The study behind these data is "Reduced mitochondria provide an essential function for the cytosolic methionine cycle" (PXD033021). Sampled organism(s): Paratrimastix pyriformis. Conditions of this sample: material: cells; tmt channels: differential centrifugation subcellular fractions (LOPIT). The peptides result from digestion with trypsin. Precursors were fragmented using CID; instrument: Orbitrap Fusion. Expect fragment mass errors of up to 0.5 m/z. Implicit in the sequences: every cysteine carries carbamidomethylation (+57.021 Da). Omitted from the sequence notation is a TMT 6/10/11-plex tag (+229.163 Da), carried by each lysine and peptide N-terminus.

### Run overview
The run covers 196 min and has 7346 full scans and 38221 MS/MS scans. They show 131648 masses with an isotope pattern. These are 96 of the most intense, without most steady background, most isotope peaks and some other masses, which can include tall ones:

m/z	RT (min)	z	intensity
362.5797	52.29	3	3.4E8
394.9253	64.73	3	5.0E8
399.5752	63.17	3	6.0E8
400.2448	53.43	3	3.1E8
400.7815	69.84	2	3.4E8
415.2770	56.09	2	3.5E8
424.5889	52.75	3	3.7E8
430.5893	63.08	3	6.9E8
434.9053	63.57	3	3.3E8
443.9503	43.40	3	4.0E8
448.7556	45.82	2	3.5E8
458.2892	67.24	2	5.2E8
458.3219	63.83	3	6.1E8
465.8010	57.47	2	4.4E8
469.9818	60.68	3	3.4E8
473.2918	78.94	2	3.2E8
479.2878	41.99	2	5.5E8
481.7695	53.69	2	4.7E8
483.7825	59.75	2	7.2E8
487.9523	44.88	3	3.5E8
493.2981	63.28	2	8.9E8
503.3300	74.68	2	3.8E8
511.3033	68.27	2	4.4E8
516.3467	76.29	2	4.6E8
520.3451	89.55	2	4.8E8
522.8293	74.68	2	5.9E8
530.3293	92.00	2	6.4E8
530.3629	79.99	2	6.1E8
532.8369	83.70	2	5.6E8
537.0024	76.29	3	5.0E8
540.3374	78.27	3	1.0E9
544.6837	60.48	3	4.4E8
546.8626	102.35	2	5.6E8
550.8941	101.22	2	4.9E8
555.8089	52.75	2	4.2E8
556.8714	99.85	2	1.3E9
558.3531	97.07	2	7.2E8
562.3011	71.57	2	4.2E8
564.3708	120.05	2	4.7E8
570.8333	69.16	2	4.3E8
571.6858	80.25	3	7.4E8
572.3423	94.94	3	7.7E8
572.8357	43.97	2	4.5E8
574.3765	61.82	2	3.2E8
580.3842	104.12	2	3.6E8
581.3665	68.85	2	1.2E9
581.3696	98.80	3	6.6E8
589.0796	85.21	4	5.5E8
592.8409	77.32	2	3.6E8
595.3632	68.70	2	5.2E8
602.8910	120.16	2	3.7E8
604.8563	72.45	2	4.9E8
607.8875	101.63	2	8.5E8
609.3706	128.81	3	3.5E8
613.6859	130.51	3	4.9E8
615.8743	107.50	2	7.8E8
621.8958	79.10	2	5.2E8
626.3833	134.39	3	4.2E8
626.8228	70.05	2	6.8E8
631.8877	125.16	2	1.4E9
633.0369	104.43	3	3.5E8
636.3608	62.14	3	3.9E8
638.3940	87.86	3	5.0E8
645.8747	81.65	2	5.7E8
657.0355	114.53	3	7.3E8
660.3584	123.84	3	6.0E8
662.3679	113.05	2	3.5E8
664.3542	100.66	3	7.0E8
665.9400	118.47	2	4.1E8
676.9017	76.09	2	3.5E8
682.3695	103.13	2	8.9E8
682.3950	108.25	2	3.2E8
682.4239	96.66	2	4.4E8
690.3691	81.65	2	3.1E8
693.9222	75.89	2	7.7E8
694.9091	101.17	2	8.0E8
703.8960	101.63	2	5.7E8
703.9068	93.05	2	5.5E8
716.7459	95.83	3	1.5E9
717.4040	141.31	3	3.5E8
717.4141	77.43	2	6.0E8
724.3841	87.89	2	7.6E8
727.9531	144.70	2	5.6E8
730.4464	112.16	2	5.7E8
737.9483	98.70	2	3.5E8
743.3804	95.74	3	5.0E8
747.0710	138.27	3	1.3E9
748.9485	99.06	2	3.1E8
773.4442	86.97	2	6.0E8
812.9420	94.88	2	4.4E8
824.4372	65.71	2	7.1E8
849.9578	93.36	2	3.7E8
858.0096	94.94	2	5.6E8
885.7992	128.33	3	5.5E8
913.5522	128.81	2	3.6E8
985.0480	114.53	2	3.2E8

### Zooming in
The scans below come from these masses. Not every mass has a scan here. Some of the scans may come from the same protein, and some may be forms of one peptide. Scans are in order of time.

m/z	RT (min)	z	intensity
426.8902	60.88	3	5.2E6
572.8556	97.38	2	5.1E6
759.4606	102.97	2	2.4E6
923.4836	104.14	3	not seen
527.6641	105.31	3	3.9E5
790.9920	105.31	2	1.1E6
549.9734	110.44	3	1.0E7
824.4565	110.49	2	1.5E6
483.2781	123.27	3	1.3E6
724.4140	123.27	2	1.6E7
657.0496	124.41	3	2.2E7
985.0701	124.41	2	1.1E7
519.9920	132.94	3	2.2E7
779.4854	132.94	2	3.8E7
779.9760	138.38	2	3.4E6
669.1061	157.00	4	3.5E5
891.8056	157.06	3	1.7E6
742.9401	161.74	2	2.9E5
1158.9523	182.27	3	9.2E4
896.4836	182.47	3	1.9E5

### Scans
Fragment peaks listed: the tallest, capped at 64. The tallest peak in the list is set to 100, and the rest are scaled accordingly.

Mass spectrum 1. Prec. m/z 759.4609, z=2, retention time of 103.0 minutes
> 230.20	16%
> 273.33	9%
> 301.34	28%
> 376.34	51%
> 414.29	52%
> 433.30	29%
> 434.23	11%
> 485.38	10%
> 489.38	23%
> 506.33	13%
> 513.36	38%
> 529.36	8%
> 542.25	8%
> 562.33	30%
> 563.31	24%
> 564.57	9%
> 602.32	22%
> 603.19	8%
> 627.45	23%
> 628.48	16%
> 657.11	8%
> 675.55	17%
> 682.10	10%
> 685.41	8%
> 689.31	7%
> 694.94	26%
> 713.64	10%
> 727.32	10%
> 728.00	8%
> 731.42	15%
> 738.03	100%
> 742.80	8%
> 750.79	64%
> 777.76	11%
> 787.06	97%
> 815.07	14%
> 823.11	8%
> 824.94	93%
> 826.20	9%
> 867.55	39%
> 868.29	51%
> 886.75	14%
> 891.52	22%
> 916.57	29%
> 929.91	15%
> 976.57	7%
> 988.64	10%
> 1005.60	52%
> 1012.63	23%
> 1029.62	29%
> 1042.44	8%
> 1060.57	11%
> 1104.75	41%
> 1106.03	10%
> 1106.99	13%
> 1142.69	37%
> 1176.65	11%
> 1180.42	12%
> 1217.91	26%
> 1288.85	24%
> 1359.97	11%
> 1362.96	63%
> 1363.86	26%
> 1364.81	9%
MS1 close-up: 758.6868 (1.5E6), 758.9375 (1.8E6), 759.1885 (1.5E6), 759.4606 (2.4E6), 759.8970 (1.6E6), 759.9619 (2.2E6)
Leading candidate: ALVNCELLK
Estimated confidence: near certain, 99%
Protein: E3 ubiquitin-protein ligase HERC2 (PAPYR_6903, A0ABQ8UH86)
Explained peaks:
  376.34 y1
  489.38 y2
  731.42 y4
  891.52 y5
  1005.60 y6
  1104.75 y7
  1217.91 y8
  301.34 b1
  414.29 b2
  513.36 b3
  627.45 b4
  916.57 b6
  1029.62 b7
  1142.69 b8
  1012.63 b7-NH3
  273.33 a1
  485.38 a3
  750.79 p-H2O^2

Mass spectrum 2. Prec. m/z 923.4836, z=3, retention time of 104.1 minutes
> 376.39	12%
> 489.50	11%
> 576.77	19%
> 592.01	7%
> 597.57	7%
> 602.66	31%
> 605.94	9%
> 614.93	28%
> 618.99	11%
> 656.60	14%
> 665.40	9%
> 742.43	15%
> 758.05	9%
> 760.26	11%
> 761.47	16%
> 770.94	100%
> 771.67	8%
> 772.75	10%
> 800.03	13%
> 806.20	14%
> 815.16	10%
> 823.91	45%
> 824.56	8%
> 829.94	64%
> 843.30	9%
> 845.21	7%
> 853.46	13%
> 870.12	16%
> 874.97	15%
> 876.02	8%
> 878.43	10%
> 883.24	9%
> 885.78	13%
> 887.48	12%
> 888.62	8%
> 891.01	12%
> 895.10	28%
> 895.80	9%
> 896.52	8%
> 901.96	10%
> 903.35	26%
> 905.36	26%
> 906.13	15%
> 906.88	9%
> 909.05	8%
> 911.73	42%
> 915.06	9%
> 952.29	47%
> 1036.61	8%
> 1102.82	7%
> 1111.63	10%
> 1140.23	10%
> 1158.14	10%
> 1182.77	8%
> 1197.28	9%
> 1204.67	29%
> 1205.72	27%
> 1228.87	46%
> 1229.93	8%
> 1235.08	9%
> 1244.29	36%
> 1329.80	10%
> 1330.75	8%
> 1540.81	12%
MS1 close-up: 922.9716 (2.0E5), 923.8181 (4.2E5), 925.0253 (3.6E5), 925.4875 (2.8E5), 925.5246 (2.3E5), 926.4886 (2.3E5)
Leading candidate: APTDPAAEEAEQTPNNTQ[Deamidated]ALLK
Estimated confidence: likely, 75%
Runners-up: APTDPAAEEAEQTPNN[Deamidated]TQALLK, long shot, 5%
Too few site-determining ions to place the modification firmly.
Protein: E3 ubiquitin-protein ligase HERC2 (PAPYR_6903, A0ABQ8UH86)
Explained peaks for the first candidate:
  376.39 y1
  489.50 y2
  602.66 y3
  1228.87 y9
  614.93 y9^2
  1329.80 y10
  665.40 y10^2
  829.94 y13^2
  1235.08 y21^2
  853.46 b7
  1111.63 b9
  1182.77 b10
  592.01 b10^2
  1540.81 b13
  770.94 b13^2
  1197.28 b21^2
  656.60 b11^2 or y4-NH3
  1229.93 y9 13C
  1330.75 y10 13C

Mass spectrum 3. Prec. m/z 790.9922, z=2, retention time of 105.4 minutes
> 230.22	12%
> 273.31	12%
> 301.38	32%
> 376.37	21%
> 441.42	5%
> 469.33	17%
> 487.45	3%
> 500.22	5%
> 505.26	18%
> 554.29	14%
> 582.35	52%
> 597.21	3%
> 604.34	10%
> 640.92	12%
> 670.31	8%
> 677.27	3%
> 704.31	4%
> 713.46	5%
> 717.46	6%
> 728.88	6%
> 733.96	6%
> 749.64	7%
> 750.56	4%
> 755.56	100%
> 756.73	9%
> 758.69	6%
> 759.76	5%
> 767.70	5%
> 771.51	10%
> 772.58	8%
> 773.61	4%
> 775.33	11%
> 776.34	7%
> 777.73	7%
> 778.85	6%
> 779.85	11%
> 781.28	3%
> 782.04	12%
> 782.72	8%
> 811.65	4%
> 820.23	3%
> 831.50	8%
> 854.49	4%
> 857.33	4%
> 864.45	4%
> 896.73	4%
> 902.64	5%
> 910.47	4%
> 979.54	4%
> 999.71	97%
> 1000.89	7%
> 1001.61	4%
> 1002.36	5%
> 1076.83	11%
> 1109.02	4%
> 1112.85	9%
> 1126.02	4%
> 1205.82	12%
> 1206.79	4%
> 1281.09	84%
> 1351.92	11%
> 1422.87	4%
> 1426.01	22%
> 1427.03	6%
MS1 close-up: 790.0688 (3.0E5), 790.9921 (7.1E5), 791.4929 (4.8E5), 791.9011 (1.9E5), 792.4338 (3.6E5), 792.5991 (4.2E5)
Leading candidate: APALPANLVEK
Estimated confidence: near certain, 99%
Protein: E3 ubiquitin-protein ligase HERC2 (PAPYR_6903, A0ABQ8UH86)
Explained peaks:
  376.37 y1
  505.26 y2
  604.34 y3
  717.46 y4
  831.50 y5
  902.64 y6
  999.71 y7
  1112.85 y8
  1281.09 y10
  640.92 y10^2
  301.38 b1
  469.33 b3
  582.35 b4
  864.45 b7
  1076.83 b9
  1205.82 b10
  487.45 y2-H2O
  273.31 a1
  441.42 a3
  554.29 a4
  782.04 p-H2O^2
  1000.89 y7 13C
  1206.79 b10 13C

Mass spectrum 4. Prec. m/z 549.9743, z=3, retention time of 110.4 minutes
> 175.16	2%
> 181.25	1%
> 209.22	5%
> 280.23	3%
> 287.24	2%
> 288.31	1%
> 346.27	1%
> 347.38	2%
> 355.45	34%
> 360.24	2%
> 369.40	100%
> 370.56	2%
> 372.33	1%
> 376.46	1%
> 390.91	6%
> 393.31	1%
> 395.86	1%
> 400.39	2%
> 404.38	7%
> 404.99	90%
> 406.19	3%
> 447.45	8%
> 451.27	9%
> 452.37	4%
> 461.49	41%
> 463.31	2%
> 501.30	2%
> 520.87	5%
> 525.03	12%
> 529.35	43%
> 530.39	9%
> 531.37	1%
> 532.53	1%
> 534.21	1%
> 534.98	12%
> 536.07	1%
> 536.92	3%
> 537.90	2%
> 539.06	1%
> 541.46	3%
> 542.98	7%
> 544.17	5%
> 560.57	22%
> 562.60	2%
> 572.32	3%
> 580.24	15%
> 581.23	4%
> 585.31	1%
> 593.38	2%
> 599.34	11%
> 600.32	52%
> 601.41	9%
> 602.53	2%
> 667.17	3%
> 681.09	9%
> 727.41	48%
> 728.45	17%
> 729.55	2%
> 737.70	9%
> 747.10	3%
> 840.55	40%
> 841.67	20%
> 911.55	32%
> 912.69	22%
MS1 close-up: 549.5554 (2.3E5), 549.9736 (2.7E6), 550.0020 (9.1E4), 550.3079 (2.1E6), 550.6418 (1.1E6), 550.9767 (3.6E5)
Leading candidate: GIEAHALFEYLR
Estimated confidence: near certain, 99%
Protein: E3 ubiquitin-protein ligase HERC2 (PAPYR_6903, A0ABQ8UH86)
Explained peaks:
  175.16 y1
  451.27 y3
  580.24 y4
  727.41 y5
  840.55 y6
  911.55 y7
  525.03 y8^2
  560.57 y9^2
  400.39 b2
  529.35 b3
  600.32 b4
  369.40 b5^2
  404.99 b6^2
  461.49 b7^2
  534.98 b8^2
  599.34 b9^2
  681.09 b10^2
  737.70 b11^2
  447.45 y7-H2O^2
  501.30 a3
  530.39 b3 13C
  581.23 y4 13C
  601.41 b4 13C
  728.45 y5 13C
  841.67 y6 13C
  912.69 y7 13C

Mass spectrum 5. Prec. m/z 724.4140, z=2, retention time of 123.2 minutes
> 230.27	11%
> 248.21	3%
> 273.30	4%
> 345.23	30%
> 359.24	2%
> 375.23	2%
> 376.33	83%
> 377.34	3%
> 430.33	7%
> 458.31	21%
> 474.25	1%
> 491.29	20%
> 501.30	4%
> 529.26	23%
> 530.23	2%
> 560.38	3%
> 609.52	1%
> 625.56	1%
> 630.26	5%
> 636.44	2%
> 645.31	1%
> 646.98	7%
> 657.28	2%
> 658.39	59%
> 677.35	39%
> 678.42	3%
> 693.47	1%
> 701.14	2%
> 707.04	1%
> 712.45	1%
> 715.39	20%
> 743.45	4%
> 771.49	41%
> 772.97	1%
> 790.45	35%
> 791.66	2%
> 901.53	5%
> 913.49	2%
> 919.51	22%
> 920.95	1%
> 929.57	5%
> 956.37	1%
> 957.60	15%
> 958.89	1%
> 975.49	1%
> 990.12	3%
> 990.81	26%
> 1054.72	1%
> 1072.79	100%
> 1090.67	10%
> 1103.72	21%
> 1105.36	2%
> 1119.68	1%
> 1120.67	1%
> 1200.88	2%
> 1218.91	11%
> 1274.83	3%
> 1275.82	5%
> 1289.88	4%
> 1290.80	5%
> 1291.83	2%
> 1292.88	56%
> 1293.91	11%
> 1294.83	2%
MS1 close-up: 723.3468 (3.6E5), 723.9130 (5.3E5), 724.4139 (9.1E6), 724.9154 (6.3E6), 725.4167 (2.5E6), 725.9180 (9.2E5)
Leading candidate: DLAELWDK
Estimated confidence: near certain, 99%
Protein: E3 ubiquitin-protein ligase HERC2 (PAPYR_6903, A0ABQ8UH86)
Explained peaks:
  376.33 y1
  491.29 y2
  677.35 y3
  790.45 y4
  919.51 y5
  1103.72 y7
  345.23 b1
  458.31 b2
  529.26 b3
  658.39 b4
  771.49 b5
  957.60 b6
  359.24 y1-NH3
  901.53 y5-H2O
  430.33 a2
  501.30 a3
  743.45 a5
  929.57 a6
  715.39 p-H2O^2
  377.34 y1 13C
  530.23 b3 13C
  678.42 y3 13C

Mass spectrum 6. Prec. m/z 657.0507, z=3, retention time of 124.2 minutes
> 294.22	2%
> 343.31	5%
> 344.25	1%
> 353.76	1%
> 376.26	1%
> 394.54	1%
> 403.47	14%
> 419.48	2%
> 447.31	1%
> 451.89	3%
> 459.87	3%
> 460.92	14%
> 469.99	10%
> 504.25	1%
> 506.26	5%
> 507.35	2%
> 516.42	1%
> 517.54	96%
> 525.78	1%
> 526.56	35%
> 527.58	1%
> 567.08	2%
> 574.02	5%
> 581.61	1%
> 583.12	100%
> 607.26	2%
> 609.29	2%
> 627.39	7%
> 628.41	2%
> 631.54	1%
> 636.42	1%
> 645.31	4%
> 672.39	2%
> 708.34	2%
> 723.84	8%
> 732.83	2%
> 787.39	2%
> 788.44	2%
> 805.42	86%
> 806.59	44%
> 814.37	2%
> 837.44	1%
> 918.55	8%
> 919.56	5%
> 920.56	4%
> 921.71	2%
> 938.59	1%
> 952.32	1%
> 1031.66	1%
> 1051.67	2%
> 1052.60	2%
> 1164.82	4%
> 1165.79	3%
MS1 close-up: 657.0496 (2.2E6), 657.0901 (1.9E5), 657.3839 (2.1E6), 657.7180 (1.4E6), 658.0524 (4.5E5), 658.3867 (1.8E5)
Leading candidate: APAGTPLTLLPTTYPAR
Estimated confidence: near certain, 99%
Protein: E3 ubiquitin-protein ligase HERC2 (PAPYR_6903, A0ABQ8UH86)
Explained peaks:
  343.31 y3
  506.26 y4
  607.26 y5
  805.42 y7
  403.47 y7^2
  918.55 y8
  459.87 y8^2
  627.39 b5
  469.99 b8^2
  1051.67 b9
  526.56 b9^2
  1164.82 b10
  583.12 b10^2
  787.39 y7-H2O
  460.92 b8-H2O^2
  517.54 b9-H2O^2
  574.02 b10-H2O^2
  507.35 y4 13C
  628.41 b5 13C
  806.59 y7 13C
  919.56 y8 13C

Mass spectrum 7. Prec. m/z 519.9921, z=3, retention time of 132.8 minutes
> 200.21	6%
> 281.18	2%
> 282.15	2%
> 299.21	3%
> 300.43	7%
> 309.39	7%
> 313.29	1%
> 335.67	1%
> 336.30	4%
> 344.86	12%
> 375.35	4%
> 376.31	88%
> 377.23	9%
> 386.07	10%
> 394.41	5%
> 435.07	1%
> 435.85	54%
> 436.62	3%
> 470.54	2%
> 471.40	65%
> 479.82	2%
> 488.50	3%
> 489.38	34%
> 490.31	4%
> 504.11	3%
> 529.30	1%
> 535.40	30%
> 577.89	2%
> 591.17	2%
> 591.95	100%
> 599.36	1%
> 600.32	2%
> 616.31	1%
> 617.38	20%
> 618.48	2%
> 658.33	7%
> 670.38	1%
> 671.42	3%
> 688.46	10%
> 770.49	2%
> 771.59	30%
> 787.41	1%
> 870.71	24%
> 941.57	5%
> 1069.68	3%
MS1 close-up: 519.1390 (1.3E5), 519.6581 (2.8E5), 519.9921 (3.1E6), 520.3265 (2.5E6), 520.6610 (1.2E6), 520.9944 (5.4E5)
Leading candidate: ALDEIVAQLK
Estimated confidence: near certain, 99%
Protein: E3 ubiquitin-protein ligase HERC2 (PAPYR_6903, A0ABQ8UH86)
Explained peaks:
  376.31 y1
  489.38 y2
  617.38 y3
  309.39 y3^2
  688.46 y4
  344.86 y4^2
  394.41 y5^2
  658.33 b4
  771.59 b5
  870.71 b6
  435.85 b6^2
  941.57 b7
  1069.68 b8
  535.40 b8^2
  591.95 b9^2
  600.32 y3-NH3
  671.42 y4-NH3
  471.40 b7^2 or y2-H2O
  377.23 y1 13C
  490.31 y2 13C
  618.48 y3 13C

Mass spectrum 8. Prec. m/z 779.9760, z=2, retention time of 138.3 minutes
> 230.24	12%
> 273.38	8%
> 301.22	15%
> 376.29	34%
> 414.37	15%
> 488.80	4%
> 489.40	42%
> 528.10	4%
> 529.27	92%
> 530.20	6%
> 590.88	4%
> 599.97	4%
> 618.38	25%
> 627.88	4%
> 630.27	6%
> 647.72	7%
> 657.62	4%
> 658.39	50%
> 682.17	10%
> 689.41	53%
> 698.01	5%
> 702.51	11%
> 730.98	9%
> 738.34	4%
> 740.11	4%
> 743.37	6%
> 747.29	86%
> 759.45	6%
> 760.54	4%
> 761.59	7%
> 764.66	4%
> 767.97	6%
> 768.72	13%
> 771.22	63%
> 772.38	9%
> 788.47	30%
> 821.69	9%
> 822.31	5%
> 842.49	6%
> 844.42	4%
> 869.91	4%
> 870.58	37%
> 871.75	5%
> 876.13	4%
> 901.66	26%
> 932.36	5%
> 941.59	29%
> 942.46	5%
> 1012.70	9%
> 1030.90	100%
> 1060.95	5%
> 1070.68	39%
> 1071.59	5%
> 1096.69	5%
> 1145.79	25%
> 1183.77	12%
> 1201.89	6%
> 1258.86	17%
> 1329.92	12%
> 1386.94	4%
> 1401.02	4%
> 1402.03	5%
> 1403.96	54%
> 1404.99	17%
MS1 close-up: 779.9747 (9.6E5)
Compared with scan 7, the neutral mass is about 0.98 Da heavier. Shared peaks include scan 7's b4, b6, b7, y1 and y2.
Leading candidate: ALDEIVAQ[Deamidated]LK
Estimated confidence: near certain, 99%
Protein: E3 ubiquitin-protein ligase HERC2 (PAPYR_6903, A0ABQ8UH86)
Explained peaks:
  376.29 y1
  489.40 y2
  618.38 y3
  689.41 y4
  788.47 y5
  901.66 y6
  1030.90 y7
  1145.79 y8
  1258.86 y9
  301.22 b1
  414.37 b2
  529.27 b3
  658.39 b4
  870.58 b6
  941.59 b7
  1070.68 b8
  1183.77 b9
  1012.70 y7-H2O
  273.38 a1
  842.49 a6
  771.22 p-H2O^2
  530.20 b3 13C
  871.75 b6 13C
  942.46 b7 13C
  1071.59 b8 13C

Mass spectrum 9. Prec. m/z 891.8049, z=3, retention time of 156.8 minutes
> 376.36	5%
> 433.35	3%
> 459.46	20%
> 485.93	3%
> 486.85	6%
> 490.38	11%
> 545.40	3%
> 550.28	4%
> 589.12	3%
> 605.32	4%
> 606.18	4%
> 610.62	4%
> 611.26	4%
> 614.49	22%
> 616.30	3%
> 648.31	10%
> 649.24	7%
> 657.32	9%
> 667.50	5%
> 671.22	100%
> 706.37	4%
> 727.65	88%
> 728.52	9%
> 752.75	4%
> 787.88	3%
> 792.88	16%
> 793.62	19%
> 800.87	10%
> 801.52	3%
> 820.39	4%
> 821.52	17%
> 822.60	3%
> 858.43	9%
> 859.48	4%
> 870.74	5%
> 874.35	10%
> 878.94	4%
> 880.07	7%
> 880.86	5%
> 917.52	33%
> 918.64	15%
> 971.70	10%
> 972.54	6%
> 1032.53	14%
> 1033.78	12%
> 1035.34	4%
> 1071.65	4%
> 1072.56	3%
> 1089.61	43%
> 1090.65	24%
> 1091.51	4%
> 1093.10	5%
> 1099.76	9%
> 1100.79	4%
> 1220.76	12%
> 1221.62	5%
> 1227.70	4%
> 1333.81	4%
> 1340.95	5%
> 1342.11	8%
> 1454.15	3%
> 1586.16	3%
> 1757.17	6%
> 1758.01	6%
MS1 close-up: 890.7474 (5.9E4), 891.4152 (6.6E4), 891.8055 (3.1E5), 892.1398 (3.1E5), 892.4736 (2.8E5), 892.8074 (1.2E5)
Leading candidate: TEGMPLLQQILMGDPNTDGGK
Estimated confidence: near certain, 99%
Protein: E3 ubiquitin-protein ligase HERC2 (PAPYR_6903, A0ABQ8UH86)
Explained peaks:
  376.36 y1
  433.35 y2
  490.38 y3
  605.32 y4
  706.37 y5
  820.39 y6
  917.52 y7
  459.46 y7^2
  1032.53 y8
  1089.61 y9
  545.40 y9^2
  1220.76 y10
  1333.81 y11
  667.50 y11^2
  787.88 y13^2
  648.31 b4
  858.43 b6
  971.70 b7
  1099.76 b8
  1227.70 b9
  614.49 b9^2
  1340.95 b10
  671.22 b10^2
  727.65 b11^2
  792.88 b12^2
  821.52 b13^2
  1757.17 b14
  878.94 b14^2
  1035.34 b17^2
  859.48 b6 13C
  918.64 y7 13C
  972.54 b7 13C
  1090.65 y9 13C
  1100.79 b8 13C
  1221.62 y10 13C
  1758.01 b14 13C

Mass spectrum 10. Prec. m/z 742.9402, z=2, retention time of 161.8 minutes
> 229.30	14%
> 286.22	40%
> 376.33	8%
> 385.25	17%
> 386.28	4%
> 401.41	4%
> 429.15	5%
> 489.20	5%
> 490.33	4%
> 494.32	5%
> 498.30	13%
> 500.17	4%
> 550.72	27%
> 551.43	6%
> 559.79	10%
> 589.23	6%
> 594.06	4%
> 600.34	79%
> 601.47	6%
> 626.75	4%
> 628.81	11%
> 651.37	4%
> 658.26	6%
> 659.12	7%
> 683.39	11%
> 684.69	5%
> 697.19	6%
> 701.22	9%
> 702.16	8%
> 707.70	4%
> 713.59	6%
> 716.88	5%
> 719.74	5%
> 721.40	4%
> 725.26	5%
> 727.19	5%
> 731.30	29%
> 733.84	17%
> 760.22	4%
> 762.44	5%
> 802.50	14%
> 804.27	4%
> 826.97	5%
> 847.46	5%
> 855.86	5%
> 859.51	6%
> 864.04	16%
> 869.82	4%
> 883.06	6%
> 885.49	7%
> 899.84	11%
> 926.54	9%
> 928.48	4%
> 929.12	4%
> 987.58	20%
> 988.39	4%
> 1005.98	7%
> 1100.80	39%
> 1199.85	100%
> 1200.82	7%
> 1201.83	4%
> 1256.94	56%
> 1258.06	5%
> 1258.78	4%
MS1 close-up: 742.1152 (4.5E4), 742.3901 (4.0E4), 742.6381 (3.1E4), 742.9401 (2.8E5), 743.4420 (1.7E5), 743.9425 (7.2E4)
Leading candidate: GSLLMAGQLVGPL
Estimated confidence: near certain, 99%
Protein: E3 ubiquitin-protein ligase HERC2 (PAPYR_6903, A0ABQ8UH86)
Explained peaks:
  229.30 y2
  286.22 y3
  385.25 y4
  498.30 y5
  683.39 y7
  885.49 y9
  600.34 b4
  731.30 b5
  802.50 b6
  859.51 b7
  987.58 b8
  1100.80 b9
  1199.85 b10
  1256.94 b11
  713.59 b5-H2O
  733.84 p-H2O^2
  386.28 y4 13C
  601.47 b4 13C
  988.39 b8 13C
  1200.82 b10 13C
  1258.06 b11 13C

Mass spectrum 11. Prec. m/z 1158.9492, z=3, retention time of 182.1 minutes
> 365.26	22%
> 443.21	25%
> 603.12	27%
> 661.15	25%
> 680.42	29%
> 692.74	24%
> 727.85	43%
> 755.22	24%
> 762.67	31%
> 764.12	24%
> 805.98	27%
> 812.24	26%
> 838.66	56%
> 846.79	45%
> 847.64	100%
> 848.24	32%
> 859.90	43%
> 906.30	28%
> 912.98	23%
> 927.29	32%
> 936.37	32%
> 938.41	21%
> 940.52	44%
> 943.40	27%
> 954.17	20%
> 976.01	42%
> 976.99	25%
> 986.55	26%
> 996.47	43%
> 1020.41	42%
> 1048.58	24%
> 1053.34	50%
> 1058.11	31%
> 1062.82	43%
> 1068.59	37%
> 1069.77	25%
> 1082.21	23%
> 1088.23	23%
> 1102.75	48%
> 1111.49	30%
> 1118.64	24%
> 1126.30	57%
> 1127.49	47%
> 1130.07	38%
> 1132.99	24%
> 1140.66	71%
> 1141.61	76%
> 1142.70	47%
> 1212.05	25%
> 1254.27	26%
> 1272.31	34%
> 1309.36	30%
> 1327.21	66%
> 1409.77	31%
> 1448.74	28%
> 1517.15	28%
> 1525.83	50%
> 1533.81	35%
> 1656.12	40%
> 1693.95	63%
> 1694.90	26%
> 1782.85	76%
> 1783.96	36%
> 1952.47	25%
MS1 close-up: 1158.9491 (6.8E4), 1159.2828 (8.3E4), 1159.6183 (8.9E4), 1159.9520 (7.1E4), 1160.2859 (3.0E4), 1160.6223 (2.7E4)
Leading candidate: LLLN[Deamidated]QIAAGTLDAEEPAPSSLSTFLQNFQR
Estimated confidence: toss-up, 45%
Runners-up: LLLNQ[Deamidated]IAAGTLDAEEPAPSSLSTFLQNFQR, long shot, 35%
Too few site-determining ions to place the modification firmly.
Protein: E3 ubiquitin-protein ligase HERC2 (PAPYR_6903, A0ABQ8UH86)
Explained peaks for the first candidate:
  1053.34 y8
  1140.66 y9
  846.79 y15^2
  812.24 b5
  996.47 b7
  1782.85 b15
  940.52 b16^2
  1111.49 b20^2
  1212.05 b22^2
  1102.75 b20-H2O^2
  976.01 y17^2 or b17^2
  1783.96 b15 13C

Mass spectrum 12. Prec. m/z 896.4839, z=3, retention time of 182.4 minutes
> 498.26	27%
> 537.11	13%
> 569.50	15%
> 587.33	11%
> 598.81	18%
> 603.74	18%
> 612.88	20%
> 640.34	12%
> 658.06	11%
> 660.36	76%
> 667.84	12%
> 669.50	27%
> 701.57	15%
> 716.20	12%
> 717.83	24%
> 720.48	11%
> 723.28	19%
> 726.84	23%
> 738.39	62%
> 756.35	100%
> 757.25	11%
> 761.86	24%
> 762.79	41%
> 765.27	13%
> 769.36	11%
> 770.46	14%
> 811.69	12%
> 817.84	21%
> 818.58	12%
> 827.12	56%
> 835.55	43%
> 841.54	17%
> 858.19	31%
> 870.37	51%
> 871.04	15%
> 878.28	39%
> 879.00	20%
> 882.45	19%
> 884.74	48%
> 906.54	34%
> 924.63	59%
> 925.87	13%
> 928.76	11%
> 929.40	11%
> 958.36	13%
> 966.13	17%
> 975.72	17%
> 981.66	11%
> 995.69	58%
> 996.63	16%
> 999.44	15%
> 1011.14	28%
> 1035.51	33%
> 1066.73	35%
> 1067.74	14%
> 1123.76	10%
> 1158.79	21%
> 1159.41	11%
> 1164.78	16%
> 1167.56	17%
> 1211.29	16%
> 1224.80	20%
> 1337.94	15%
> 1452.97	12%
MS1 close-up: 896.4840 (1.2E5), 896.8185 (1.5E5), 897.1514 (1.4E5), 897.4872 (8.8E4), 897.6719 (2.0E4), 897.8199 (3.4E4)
Leading candidate: LLLNQIAAGTLDAEEPAPSSLSTF
Estimated confidence: near certain, 99%
Protein: E3 ubiquitin-protein ligase HERC2 (PAPYR_6903, A0ABQ8UH86)
Explained peaks:
  738.39 y7
  906.54 y9
  1035.51 y10
  569.50 b3
  924.63 b6
  995.69 b7
  1066.73 b8
  1123.76 b9
  1224.80 b10
  1337.94 b11
  1452.97 b12
  762.79 b13^2
  827.12 b14^2
  975.72 b17^2
  1211.29 b22^2
  1158.79 b21-H2O^2
  996.63 b7 13C

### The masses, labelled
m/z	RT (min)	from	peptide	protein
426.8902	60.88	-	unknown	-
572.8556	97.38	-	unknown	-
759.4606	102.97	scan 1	ALVNCELLK	E3 ubiquitin-protein ligase HERC2 (A0ABQ8UH86)
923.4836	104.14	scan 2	APTDPAAEEAEQTPNNTQ[Deamidated]ALLK (site uncertain)	E3 ubiquitin-protein ligase HERC2 (A0ABQ8UH86)
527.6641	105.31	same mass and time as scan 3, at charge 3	APALPANLVEK	E3 ubiquitin-protein ligase HERC2 (A0ABQ8UH86)
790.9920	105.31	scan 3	APALPANLVEK	E3 ubiquitin-protein ligase HERC2 (A0ABQ8UH86)
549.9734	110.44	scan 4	GIEAHALFEYLR	E3 ubiquitin-protein ligase HERC2 (A0ABQ8UH86)
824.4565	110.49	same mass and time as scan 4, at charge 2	GIEAHALFEYLR	E3 ubiquitin-protein ligase HERC2 (A0ABQ8UH86)
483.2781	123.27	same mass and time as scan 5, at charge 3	DLAELWDK	E3 ubiquitin-protein ligase HERC2 (A0ABQ8UH86)
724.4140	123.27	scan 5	DLAELWDK	E3 ubiquitin-protein ligase HERC2 (A0ABQ8UH86)
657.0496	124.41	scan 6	APAGTPLTLLPTTYPAR	E3 ubiquitin-protein ligase HERC2 (A0ABQ8UH86)
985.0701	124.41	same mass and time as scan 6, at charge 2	APAGTPLTLLPTTYPAR	E3 ubiquitin-protein ligase HERC2 (A0ABQ8UH86)
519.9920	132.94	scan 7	ALDEIVAQLK	E3 ubiquitin-protein ligase HERC2 (A0ABQ8UH86)
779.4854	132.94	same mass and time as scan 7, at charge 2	ALDEIVAQLK	E3 ubiquitin-protein ligase HERC2 (A0ABQ8UH86)
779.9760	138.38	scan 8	ALDEIVAQ[Deamidated]LK	E3 ubiquitin-protein ligase HERC2 (A0ABQ8UH86)
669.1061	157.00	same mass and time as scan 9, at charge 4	TEGMPLLQQILMGDPNTDGGK	E3 ubiquitin-protein ligase HERC2 (A0ABQ8UH86)
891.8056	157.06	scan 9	TEGMPLLQQILMGDPNTDGGK	E3 ubiquitin-protein ligase HERC2 (A0ABQ8UH86)
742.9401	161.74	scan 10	GSLLMAGQLVGPL	E3 ubiquitin-protein ligase HERC2 (A0ABQ8UH86)
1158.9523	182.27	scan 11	LLLN[Deamidated]QIAAGTLDAEEPAPSSLSTFLQNFQR (site uncertain)	E3 ubiquitin-protein ligase HERC2 (A0ABQ8UH86)
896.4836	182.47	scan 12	LLLNQIAAGTLDAEEPAPSSLSTF	E3 ubiquitin-protein ligase HERC2 (A0ABQ8UH86)

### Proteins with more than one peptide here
- Scans 1, 2, 3, 4, 5, 6, 7, 8, 9, 10, 11 and 12: 11 peptides of E3 ubiquitin-protein ligase HERC2 (PAPYR_6903, A0ABQ8UH86). These scans cover residues 415-422, 433-462, 473-511, 513-524, 588-600, 606-615, 783-791, 852-862 and 886-906 of its 4214 residues.